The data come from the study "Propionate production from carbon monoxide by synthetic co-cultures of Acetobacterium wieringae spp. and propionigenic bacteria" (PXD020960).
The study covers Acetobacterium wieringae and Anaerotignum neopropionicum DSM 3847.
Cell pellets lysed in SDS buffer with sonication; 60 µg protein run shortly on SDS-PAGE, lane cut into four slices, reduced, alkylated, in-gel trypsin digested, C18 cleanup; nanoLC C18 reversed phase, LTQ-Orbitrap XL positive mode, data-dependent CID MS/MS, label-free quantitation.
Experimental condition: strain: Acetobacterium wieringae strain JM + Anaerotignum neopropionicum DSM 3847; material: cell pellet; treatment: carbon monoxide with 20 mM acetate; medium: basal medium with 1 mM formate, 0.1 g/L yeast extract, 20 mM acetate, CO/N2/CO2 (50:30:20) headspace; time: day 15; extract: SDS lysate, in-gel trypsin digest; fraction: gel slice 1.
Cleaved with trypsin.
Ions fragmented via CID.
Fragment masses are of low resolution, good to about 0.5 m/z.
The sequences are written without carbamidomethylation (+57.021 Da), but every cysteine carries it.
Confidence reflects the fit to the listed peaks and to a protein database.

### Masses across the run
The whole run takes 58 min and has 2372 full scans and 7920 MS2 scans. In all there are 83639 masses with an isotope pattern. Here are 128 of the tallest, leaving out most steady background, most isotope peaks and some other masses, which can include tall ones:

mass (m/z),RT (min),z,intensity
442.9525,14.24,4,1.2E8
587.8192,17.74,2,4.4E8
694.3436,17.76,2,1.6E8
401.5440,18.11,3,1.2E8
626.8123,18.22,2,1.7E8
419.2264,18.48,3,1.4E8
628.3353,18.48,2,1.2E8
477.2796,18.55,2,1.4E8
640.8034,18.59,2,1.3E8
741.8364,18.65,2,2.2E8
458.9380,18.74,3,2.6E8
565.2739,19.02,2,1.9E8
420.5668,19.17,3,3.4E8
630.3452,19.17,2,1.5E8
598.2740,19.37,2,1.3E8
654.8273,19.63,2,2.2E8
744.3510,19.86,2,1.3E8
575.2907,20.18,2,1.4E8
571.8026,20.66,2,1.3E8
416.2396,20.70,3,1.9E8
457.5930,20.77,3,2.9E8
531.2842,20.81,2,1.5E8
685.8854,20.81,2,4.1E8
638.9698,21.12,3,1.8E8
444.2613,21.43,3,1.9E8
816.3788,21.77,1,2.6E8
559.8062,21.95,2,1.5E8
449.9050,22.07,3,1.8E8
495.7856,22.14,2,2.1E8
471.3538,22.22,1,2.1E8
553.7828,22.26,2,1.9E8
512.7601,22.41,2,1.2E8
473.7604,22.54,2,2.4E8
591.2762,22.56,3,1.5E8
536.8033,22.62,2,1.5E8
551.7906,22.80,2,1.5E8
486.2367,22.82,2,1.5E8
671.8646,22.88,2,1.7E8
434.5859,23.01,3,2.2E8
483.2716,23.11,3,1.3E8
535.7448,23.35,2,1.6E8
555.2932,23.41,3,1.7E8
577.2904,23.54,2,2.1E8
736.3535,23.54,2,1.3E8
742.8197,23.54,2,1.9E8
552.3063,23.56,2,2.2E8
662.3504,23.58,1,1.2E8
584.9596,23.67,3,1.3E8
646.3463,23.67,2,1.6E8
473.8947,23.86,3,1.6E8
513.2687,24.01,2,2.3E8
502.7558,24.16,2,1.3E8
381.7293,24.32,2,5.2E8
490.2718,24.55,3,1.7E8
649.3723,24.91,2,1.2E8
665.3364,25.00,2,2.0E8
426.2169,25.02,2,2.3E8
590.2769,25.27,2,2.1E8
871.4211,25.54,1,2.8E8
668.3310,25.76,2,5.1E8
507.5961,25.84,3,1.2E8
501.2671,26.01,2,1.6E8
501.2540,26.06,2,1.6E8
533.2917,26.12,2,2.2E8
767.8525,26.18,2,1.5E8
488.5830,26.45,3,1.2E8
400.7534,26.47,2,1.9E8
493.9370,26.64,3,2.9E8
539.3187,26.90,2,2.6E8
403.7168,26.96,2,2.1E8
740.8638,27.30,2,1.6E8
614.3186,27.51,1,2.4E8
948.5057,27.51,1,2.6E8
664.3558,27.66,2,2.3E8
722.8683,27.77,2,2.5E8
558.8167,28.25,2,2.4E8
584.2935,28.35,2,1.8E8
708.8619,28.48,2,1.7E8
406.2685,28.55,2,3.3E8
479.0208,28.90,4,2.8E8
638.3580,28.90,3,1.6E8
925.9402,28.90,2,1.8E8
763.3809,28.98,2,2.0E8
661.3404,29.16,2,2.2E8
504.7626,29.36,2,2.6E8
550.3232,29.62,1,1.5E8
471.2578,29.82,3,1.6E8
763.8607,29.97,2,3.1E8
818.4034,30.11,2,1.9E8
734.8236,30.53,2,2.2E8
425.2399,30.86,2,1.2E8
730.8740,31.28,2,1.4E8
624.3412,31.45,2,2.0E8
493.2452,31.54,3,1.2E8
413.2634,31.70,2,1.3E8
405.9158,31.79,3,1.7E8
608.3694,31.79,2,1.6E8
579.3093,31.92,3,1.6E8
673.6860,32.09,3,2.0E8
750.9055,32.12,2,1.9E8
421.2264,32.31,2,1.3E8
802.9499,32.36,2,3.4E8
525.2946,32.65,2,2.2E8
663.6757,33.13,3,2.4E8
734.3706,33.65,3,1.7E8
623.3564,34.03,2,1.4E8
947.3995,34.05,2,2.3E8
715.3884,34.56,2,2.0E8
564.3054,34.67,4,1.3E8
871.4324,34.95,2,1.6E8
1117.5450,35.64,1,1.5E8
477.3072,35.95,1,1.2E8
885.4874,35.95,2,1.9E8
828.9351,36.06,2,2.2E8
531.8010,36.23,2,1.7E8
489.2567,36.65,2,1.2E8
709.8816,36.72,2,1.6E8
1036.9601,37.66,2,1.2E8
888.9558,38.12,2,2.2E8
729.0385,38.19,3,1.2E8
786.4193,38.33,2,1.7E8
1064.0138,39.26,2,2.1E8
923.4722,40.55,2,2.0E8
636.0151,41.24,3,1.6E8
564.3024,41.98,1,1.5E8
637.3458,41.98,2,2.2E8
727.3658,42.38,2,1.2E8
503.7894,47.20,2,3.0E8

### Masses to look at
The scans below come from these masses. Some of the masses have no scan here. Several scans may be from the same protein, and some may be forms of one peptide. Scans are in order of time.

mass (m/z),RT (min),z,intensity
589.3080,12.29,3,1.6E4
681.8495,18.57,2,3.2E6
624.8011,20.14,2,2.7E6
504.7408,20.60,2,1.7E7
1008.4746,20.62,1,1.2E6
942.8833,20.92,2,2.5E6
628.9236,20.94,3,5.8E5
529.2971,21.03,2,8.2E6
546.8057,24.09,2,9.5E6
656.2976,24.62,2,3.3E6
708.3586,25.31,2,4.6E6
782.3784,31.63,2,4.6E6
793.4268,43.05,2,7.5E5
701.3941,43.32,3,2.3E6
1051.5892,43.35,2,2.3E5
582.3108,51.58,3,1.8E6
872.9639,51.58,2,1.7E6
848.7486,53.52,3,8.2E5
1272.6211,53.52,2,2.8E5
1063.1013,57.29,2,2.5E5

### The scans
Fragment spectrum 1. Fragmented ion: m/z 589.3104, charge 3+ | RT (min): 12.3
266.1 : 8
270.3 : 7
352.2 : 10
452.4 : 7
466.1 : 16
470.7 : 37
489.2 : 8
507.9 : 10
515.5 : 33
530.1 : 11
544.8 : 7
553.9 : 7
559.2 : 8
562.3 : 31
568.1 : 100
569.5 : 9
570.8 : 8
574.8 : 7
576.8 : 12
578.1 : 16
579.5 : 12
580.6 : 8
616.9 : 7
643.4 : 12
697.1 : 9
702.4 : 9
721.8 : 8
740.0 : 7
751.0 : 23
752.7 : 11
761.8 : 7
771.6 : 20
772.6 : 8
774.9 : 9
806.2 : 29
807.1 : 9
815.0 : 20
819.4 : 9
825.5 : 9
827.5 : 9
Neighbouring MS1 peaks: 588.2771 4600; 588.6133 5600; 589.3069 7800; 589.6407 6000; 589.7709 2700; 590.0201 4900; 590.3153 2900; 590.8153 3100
Top hit: HQKPTQQM[+15.9949]QQGGIIR 90%
Source protein: Large ribosomal subunit protein uL24 (rplX, A0A1F2PKF2, Acetobacterium wieringae)
Fragment matches: {"515.5": "y5", "643.4": "y6", "771.6": "y7", "751.0": "y13(2+)", "815.0": "y14(2+)", "266.1": "b2", "562.3": "b9(2+)", "740.0": "b13(2+)", "270.3": "y2-H2O", "806.2": "y14-H2O(2+)", "702.4": "b6-H2O", "772.6": "y7 13C"}

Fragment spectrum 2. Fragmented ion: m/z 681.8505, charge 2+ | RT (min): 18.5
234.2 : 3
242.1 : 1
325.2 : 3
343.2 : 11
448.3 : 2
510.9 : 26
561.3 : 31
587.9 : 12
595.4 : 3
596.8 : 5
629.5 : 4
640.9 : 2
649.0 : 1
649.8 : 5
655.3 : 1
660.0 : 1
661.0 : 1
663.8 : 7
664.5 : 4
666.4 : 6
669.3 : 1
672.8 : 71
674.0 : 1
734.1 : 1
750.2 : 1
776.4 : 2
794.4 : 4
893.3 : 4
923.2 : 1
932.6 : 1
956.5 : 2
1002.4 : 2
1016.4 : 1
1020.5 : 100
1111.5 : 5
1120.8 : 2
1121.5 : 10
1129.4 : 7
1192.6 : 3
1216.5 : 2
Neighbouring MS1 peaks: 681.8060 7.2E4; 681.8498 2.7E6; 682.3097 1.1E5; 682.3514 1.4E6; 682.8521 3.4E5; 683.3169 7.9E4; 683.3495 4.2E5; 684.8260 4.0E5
Top hit: GIATPEQAM[+15.9949]TISK 99%
Source protein: Tryptophan synthase alpha chain (trpA, A0A5D0WXX5, Acetobacterium wieringae)
Fragment matches: {"234.2": "y2", "448.3": "y4", "595.4": "y5", "666.4": "y6", "794.4": "y7", "1020.5": "y9", "510.9": "y9(2+)", "1121.5": "y10", "561.3": "y10(2+)", "1192.6": "y11", "596.8": "y11(2+)", "343.2": "b4", "1129.4": "b11", "776.4": "y7-H2O", "587.9": "y11-H2O(2+)", "325.2": "b4-H2O", "1111.5": "b11-H2O", "672.8": "precursor-H2O(2+)"}

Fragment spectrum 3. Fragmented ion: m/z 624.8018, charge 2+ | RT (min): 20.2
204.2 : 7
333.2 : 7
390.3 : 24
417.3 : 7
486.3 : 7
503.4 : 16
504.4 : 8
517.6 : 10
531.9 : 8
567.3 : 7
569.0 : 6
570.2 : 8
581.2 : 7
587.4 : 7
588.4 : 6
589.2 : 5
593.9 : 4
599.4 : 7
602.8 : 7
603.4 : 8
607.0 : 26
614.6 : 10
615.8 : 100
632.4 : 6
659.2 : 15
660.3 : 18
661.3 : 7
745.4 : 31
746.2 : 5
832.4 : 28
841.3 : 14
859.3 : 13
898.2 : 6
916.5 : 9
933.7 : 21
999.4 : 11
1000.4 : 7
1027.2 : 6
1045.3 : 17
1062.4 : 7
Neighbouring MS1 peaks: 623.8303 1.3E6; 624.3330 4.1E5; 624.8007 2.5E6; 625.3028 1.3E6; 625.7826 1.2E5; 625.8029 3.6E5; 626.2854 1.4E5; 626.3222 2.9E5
Top hit: GEETSIEIGEGK 99%
Source protein: Pyruvate carboxylase (cfiB, A0A136WG67, Anaerotignum neopropionicum)
Fragment matches: {"204.2": "y2", "333.2": "y3", "390.3": "y4", "503.4": "y5", "632.4": "y6", "745.4": "y7", "832.4": "y8", "933.7": "y9", "1062.4": "y10", "531.9": "y10(2+)", "417.3": "b4", "859.3": "b8", "916.5": "b9", "1045.3": "b10", "599.4": "b6-H2O", "841.3": "b8-H2O", "615.8": "precursor-H2O(2+)"}

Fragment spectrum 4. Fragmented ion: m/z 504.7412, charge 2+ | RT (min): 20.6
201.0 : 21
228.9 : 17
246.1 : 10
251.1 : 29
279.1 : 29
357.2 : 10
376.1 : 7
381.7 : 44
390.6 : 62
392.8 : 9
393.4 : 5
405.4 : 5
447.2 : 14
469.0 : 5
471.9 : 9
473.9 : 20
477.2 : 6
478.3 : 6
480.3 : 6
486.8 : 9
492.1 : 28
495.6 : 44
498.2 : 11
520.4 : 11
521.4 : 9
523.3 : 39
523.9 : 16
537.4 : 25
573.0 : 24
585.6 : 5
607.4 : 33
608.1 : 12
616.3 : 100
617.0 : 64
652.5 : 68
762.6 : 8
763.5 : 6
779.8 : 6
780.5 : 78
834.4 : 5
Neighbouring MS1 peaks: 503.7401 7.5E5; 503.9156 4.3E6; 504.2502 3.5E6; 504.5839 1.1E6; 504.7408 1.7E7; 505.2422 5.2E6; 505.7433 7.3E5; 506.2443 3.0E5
Top hit: DIQDGSFAR 99%
Source protein: Ketol-acid reductoisomerase (NADP(+)) (ilvC, A0A136WBH6, Anaerotignum neopropionicum)
Fragment matches: {"246.1": "y2", "393.4": "y3", "480.3": "y4", "537.4": "y5", "652.5": "y6", "780.5": "y7", "390.6": "y7(2+)", "447.2": "y8(2+)", "357.2": "b3", "616.3": "b6", "834.4": "b8", "520.4": "y5-NH3", "201.0": "a2", "495.6": "precursor-H2O(2+)"}

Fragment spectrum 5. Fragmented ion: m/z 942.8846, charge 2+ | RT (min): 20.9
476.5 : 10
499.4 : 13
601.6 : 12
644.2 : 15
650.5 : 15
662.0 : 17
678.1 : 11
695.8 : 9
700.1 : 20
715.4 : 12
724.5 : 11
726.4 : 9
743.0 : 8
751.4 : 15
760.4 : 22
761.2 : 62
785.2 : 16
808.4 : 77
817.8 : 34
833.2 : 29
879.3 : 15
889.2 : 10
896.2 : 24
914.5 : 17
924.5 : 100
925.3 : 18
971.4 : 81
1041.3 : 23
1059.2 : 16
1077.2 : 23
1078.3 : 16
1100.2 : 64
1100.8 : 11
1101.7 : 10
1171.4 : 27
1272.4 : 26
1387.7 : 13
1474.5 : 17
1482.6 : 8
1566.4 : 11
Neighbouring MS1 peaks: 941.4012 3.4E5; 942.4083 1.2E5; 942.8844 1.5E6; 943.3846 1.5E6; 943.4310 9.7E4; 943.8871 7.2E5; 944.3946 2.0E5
Top hit: YSCSDTAEYGDYTAGPK 99%
Source protein: Ketol-acid reductoisomerase (NADP(+)) (ilvC, A0A136WBH6, Anaerotignum neopropionicum)
Fragment matches: {"751.4": "y7", "808.4": "y8", "971.4": "y9", "1100.2": "y10", "1171.4": "y11", "1272.4": "y12", "1387.7": "y13", "1474.5": "y14", "817.8": "y15(2+)", "785.2": "b7", "914.5": "b8", "1077.2": "b9", "896.2": "b8-H2O", "1059.2": "b9-H2O", "1566.4": "b14-H2O", "1078.3": "b9 13C"}

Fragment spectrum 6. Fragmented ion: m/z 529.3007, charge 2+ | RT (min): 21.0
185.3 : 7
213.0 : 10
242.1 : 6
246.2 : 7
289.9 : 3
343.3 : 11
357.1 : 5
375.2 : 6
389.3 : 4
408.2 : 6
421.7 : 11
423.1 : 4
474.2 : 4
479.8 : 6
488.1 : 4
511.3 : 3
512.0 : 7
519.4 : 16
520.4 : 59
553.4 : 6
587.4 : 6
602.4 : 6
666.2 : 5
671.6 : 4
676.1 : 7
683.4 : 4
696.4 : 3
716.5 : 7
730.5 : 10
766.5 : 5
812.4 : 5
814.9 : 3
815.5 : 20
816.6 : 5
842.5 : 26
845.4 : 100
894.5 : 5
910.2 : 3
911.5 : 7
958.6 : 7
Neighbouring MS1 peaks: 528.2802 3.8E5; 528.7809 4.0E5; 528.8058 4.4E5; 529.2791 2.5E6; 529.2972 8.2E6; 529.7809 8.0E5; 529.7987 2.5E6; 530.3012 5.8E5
Top hit: VLDQNLEVK 99%
Source protein: Pyruvate carboxylase (cfiB, A0A136WG67, Anaerotignum neopropionicum)
Fragment matches: {"246.2": "y2", "375.2": "y3", "602.4": "y5", "730.5": "y6", "845.4": "y7", "958.6": "y8", "479.8": "y8(2+)", "213.0": "b2", "683.4": "b6", "812.4": "b7", "911.5": "b8", "553.4": "b5-NH3", "894.5": "b8-NH3", "185.3": "a2", "520.4": "precursor-H2O(2+)"}

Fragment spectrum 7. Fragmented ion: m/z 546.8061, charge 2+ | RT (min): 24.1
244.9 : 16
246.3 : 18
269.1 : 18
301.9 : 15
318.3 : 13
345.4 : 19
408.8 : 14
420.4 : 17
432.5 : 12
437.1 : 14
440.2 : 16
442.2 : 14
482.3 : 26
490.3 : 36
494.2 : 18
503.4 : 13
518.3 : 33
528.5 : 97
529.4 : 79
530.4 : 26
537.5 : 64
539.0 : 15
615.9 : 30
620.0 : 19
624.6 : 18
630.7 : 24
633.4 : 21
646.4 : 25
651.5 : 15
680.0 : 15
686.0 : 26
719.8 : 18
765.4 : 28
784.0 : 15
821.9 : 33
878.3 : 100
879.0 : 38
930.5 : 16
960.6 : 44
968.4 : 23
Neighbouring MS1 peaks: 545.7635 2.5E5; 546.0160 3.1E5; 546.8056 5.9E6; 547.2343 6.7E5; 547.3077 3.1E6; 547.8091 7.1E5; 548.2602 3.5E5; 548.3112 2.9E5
Top hit: unidentified

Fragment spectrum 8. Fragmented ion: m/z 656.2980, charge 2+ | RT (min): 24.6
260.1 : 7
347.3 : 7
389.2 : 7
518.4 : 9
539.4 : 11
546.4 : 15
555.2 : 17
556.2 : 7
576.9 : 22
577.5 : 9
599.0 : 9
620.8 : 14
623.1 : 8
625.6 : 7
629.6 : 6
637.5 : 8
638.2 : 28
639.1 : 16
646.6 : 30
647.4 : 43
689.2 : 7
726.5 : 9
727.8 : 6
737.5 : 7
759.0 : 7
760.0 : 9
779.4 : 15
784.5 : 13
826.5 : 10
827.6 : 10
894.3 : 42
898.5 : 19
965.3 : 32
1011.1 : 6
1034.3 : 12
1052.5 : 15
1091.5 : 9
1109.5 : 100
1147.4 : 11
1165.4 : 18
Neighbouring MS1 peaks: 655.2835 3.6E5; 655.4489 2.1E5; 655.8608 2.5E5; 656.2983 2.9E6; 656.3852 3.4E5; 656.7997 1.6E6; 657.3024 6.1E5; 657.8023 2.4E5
Top hit: AMGSADNFEEIK 99%
Source protein: Pyruvate carboxylase (cfiB, A0A136WG67, Anaerotignum neopropionicum)
Fragment matches: {"389.2": "y3", "518.4": "y4", "779.4": "y6", "894.3": "y7", "965.3": "y8", "1109.5": "y10", "555.2": "y10(2+)", "620.8": "y11(2+)", "347.3": "b4", "1165.4": "b11", "1091.5": "y10-H2O", "546.4": "y10-H2O(2+)", "1034.3": "b10-H2O", "1147.4": "b11-H2O", "1052.5": "y9 or b10", "647.4": "precursor-H2O(2+)"}

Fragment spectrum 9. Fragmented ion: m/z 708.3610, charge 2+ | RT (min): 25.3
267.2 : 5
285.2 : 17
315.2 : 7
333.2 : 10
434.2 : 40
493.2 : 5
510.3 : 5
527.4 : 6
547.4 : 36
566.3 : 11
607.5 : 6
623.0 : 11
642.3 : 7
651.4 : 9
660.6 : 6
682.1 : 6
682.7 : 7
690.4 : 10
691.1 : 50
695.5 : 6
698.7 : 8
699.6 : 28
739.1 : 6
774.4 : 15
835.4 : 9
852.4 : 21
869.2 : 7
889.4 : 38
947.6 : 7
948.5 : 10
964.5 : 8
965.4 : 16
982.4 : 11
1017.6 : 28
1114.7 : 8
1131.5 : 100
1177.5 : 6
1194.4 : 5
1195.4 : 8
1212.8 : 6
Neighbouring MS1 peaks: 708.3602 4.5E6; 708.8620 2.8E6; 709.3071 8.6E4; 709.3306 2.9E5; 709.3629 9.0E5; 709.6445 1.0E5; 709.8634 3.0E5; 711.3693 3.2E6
Top hit: NGLNQDNILTEGK 99%
Source protein: Pyruvate carboxylase (cfiB, A0A136WG67, Anaerotignum neopropionicum)
Fragment matches: {"333.2": "y3", "434.2": "y4", "547.4": "y5", "774.4": "y7", "889.4": "y8", "1017.6": "y9", "1131.5": "y10", "566.3": "y10(2+)", "623.0": "y11(2+)", "651.4": "y12(2+)", "285.2": "b3", "527.4": "b5", "869.2": "b8", "982.4": "b9", "1212.8": "b11", "315.2": "y3-H2O", "1114.7": "y10-NH3", "267.2": "b3-H2O", "510.3": "b5-NH3", "739.1": "b7-NH3", "852.4": "b8-NH3", "964.5": "b9-H2O", "965.4": "b9-NH3", "1194.4": "b11-H2O", "1195.4": "b11-NH3", "699.6": "precursor-H2O(2+)"}

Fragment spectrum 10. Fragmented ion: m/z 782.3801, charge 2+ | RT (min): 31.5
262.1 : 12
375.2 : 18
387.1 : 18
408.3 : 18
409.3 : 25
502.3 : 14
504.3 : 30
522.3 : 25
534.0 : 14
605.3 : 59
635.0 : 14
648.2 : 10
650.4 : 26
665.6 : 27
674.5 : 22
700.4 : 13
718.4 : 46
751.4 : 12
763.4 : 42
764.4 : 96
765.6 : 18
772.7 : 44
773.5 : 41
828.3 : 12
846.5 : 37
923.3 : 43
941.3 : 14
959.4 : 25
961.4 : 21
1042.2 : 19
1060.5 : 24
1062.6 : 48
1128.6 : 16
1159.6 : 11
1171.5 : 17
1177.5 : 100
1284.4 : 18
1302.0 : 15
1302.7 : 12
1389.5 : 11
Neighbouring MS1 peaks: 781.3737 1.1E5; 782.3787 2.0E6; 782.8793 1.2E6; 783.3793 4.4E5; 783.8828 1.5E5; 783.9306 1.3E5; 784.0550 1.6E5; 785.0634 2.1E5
Top hit: DTGLDTDQLTELSR 99%
Source protein: Pyruvate carboxylase (cfiB, A0A136WG67, Anaerotignum neopropionicum)
Fragment matches: {"262.1": "y2", "375.2": "y3", "504.3": "y4", "605.3": "y5", "718.4": "y6", "846.5": "y7", "961.4": "y8", "1062.6": "y9", "1177.5": "y10", "674.5": "y12(2+)", "387.1": "b4", "502.3": "b5", "959.4": "b9", "1060.5": "b10", "1302.7": "b12", "1389.5": "b13", "700.4": "y6-H2O", "1159.6": "y10-H2O", "665.6": "y12-H2O(2+)", "828.3": "b8-H2O", "941.3": "b9-H2O", "1171.5": "b11-H2O"}

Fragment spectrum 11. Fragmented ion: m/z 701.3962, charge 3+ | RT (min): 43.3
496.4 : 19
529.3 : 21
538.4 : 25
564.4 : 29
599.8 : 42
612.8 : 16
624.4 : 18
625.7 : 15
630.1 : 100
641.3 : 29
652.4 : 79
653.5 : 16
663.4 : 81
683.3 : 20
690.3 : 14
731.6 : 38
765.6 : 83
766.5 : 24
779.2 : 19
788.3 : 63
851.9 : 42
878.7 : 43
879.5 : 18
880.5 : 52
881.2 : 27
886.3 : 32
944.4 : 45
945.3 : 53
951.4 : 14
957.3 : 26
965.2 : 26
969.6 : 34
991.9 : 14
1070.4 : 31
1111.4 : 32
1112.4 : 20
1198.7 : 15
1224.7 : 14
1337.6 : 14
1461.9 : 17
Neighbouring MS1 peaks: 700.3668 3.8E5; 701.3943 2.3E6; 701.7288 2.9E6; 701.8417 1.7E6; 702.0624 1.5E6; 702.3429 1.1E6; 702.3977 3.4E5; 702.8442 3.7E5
Top hit: DVGAGKLPDEELLINHILR 99%
Source protein: Coenzyme A biosynthesis bifunctional protein CoaBC (coaBC, A0A5D0WHF3, Acetobacterium wieringae)
Fragment matches: {"538.4": "y4", "652.4": "y5", "765.6": "y6", "878.7": "y7", "496.4": "y8(2+)", "625.7": "y10(2+)", "683.3": "y11(2+)", "1461.9": "y12", "731.6": "y12(2+)", "788.3": "y13(2+)", "880.5": "y15(2+)", "944.4": "y17(2+)", "630.1": "y17(3+)", "663.4": "y18(3+)", "641.3": "b7", "1111.4": "b11", "1224.7": "b12", "612.8": "b12(2+)", "1337.6": "b13", "779.2": "y13-H2O(2+)", "624.4": "b7-NH3 or y17-H2O(3+)", "851.9": "y14(2+) or b16(2+)", "653.5": "y5 13C", "766.5": "y6 13C", "1112.4": "b11 13C"}

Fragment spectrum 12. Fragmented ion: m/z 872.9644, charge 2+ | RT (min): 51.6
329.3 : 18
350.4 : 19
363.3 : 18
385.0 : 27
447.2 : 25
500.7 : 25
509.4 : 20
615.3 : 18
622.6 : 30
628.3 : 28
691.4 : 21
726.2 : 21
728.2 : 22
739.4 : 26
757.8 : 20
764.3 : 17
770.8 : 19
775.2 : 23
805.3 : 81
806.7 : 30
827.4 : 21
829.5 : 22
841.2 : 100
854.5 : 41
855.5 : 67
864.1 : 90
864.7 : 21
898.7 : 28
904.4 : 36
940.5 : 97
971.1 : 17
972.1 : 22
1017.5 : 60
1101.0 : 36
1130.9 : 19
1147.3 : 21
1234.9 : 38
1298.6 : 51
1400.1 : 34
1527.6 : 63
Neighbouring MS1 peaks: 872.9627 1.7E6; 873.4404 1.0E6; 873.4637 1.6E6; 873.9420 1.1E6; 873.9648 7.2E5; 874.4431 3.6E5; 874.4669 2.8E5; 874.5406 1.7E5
Top hit: AADIIMILVNDETQAK 99%
Source protein: Ketol-acid reductoisomerase (NADP(+)) (ilvC, A0A136WBH6, Anaerotignum neopropionicum)
Fragment matches: {"447.2": "y4", "691.4": "y6", "805.3": "y7", "904.4": "y8", "1017.5": "y9", "509.4": "y9(2+)", "615.3": "b6", "728.2": "b7", "940.5": "b9", "1298.6": "b12", "1527.6": "b14", "864.1": "precursor-H2O(2+)"}

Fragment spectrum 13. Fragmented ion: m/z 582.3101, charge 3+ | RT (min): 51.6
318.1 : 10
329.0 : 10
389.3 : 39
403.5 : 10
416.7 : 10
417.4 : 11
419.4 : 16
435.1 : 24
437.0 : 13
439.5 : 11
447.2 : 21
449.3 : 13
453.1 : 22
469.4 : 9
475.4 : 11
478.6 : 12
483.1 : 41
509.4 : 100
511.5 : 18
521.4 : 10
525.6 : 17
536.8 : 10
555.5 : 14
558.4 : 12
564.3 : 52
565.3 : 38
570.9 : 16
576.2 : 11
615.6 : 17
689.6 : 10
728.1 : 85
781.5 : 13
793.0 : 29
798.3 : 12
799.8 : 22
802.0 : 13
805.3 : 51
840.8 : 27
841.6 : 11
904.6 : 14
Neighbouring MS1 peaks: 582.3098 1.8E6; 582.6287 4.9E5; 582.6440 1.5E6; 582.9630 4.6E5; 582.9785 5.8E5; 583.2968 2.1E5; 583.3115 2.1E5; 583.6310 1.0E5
Same neutral mass as scan 12, in a different charge state and at about the same time. Recurring here: that scan's b7, y4, y7 and y9(2+).
Top hit: AADIIMILVNDETQAK 90%
Source protein: Ketol-acid reductoisomerase (NADP(+)) (ilvC, A0A136WBH6, Anaerotignum neopropionicum)
Fragment matches: {"447.2": "y4", "576.2": "y5", "805.3": "y7", "509.4": "y9(2+)", "802.0": "y14(2+)", "728.1": "b7", "841.6": "b8", "799.8": "b15(2+)"}

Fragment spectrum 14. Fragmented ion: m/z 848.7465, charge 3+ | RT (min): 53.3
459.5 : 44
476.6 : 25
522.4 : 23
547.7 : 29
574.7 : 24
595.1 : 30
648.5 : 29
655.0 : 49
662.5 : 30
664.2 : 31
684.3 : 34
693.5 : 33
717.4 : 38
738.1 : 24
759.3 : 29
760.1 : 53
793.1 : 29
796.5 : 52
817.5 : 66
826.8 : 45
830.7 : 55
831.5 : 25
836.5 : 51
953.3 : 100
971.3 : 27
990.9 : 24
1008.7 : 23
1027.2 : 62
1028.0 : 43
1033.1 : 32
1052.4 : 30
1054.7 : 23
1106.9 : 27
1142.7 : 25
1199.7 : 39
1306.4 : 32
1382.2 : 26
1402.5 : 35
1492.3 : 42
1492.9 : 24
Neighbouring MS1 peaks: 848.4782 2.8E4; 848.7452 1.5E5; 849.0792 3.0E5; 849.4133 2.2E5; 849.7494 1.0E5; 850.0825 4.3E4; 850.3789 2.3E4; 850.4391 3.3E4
Top hit: STYQEDFGVPALIAVYQDASGNAK 90%
Source protein: Ketol-acid reductoisomerase (NADP(+)) (ilvC, A0A136WBH6, Anaerotignum neopropionicum)
Fragment matches: {"662.5": "y7", "953.3": "y9", "1052.4": "y10", "759.3": "y15(2+)", "1033.1": "y20(2+)", "1027.2": "b9", "655.0": "b12(2+)", "796.5": "b15(2+)", "1106.9": "b21(2+)", "1199.7": "b23(2+)", "738.1": "b14-H2O(2+)", "990.9": "b18-H2O(2+) or b18-NH3(2+)"}

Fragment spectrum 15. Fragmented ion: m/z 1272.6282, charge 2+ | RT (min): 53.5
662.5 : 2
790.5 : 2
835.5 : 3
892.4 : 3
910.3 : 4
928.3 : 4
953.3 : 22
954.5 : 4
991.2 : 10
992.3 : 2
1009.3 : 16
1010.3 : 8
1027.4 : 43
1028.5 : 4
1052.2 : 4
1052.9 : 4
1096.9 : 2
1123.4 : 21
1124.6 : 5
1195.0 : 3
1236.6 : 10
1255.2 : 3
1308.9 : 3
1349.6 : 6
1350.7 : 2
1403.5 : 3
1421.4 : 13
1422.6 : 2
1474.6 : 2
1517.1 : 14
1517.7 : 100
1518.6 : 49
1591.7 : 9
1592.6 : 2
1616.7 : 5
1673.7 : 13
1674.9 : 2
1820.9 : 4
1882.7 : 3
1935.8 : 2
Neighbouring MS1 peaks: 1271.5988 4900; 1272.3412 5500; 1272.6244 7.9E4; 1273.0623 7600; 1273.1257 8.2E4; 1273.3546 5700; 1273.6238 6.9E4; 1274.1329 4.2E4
The same neutral mass as scan 14, at another charge and at about the same time. Shared peaks include that scan's b9, y7, y9 and y10.
Top hit: STYQEDFGVPALIAVYQDASGNAK 90%
Source protein: Ketol-acid reductoisomerase (NADP(+)) (ilvC, A0A136WBH6, Anaerotignum neopropionicum)
Fragment matches: {"662.5": "y7", "790.5": "y8", "953.3": "y9", "1052.2": "y10", "1123.4": "y11", "1236.6": "y12", "1349.6": "y13", "1517.7": "y15", "1616.7": "y16", "1673.7": "y17", "1820.9": "y18", "1935.8": "y19", "928.3": "b8", "1027.4": "b9", "1421.4": "b13", "1591.7": "b15", "1882.7": "b17", "910.3": "b8-H2O", "1009.3": "b9-H2O", "1474.6": "b14-H2O", "954.5": "y9 13C", "1028.5": "b9 13C", "1350.7": "y13 13C", "1422.6": "b13 13C", "1518.6": "y15 13C", "1592.6": "b15 13C"}

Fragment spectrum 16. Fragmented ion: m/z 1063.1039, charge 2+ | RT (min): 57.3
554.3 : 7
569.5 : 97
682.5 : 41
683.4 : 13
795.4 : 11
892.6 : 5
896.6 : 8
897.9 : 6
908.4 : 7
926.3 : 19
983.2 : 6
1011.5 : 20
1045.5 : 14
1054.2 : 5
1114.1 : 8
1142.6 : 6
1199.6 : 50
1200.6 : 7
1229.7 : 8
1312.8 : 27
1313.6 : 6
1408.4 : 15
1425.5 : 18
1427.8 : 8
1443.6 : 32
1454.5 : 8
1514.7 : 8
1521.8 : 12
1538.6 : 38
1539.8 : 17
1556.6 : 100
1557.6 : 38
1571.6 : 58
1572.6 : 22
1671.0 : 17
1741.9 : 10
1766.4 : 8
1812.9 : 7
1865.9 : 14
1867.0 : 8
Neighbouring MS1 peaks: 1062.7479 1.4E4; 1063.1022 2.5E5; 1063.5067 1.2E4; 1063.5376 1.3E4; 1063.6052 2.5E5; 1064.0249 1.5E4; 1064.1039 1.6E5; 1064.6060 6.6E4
Top hit: NVMVNAALLGTEIVTLLPEK 60%; else something else 40%
Source protein: Peptidase T (pepT, A0A136WDB5, Anaerotignum neopropionicum), if the peptide is right
Fragment matches: {"1142.6": "y10", "1199.6": "y11", "1312.8": "y12", "926.3": "b9", "983.2": "b10", "795.4": "b8-H2O", "908.4": "b9-H2O", "1408.4": "b14-NH3", "1425.5": "b14 or y13", "1200.6": "y11 13C", "1313.6": "y12 13C"}

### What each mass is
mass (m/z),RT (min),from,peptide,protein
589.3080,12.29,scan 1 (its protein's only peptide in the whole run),HQKPTQQM[+15.9949]QQGGIIR,rplX (rests on one peptide)
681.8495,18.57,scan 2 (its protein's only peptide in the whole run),GIATPEQAM[+15.9949]TISK,trpA (rests on one peptide)
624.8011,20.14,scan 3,GEETSIEIGEGK,cfiB
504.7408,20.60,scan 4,DIQDGSFAR,ilvC
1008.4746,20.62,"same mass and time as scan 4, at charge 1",DIQDGSFAR,ilvC
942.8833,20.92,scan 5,YSCSDTAEYGDYTAGPK,ilvC
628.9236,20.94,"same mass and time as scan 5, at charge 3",YSCSDTAEYGDYTAGPK,ilvC
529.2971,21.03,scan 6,VLDQNLEVK,cfiB
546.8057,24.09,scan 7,unknown,-
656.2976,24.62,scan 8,AMGSADNFEEIK,cfiB
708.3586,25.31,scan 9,NGLNQDNILTEGK,cfiB
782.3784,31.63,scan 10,DTGLDTDQLTELSR,cfiB
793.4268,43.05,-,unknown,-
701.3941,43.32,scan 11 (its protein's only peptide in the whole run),DVGAGKLPDEELLINHILR,coaBC (rests on one peptide)
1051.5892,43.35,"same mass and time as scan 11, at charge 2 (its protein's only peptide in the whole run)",DVGAGKLPDEELLINHILR,coaBC (rests on one peptide)
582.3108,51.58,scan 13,AADIIMILVNDETQAK,ilvC
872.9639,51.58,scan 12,AADIIMILVNDETQAK,ilvC
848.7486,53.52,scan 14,STYQEDFGVPALIAVYQDASGNAK,ilvC
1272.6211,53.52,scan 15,STYQEDFGVPALIAVYQDASGNAK,ilvC
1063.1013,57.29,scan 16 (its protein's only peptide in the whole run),NVMVNAALLGTEIVTLLPEK (uncertain),"pepT, if the peptide is right (rests on one peptide)"

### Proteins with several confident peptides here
- Scans 3, 6, 8, 9 and 10: 5 peptides of Pyruvate carboxylase (cfiB, A0A136WG67, Anaerotignum neopropionicum). These scans cover residues 797-810, 852-863, 896-908, 1018-1029 and 1062-1070 of its 1153 residues.
- Scans 4, 5, 12, 13, 14 and 15: 4 peptides of Ketol-acid reductoisomerase (NADP(+)) (ilvC, A0A136WBH6, Anaerotignum neopropionicum). These scans cover residues 73-88, 139-162, 249-265 and 281-289 of its 328 residues.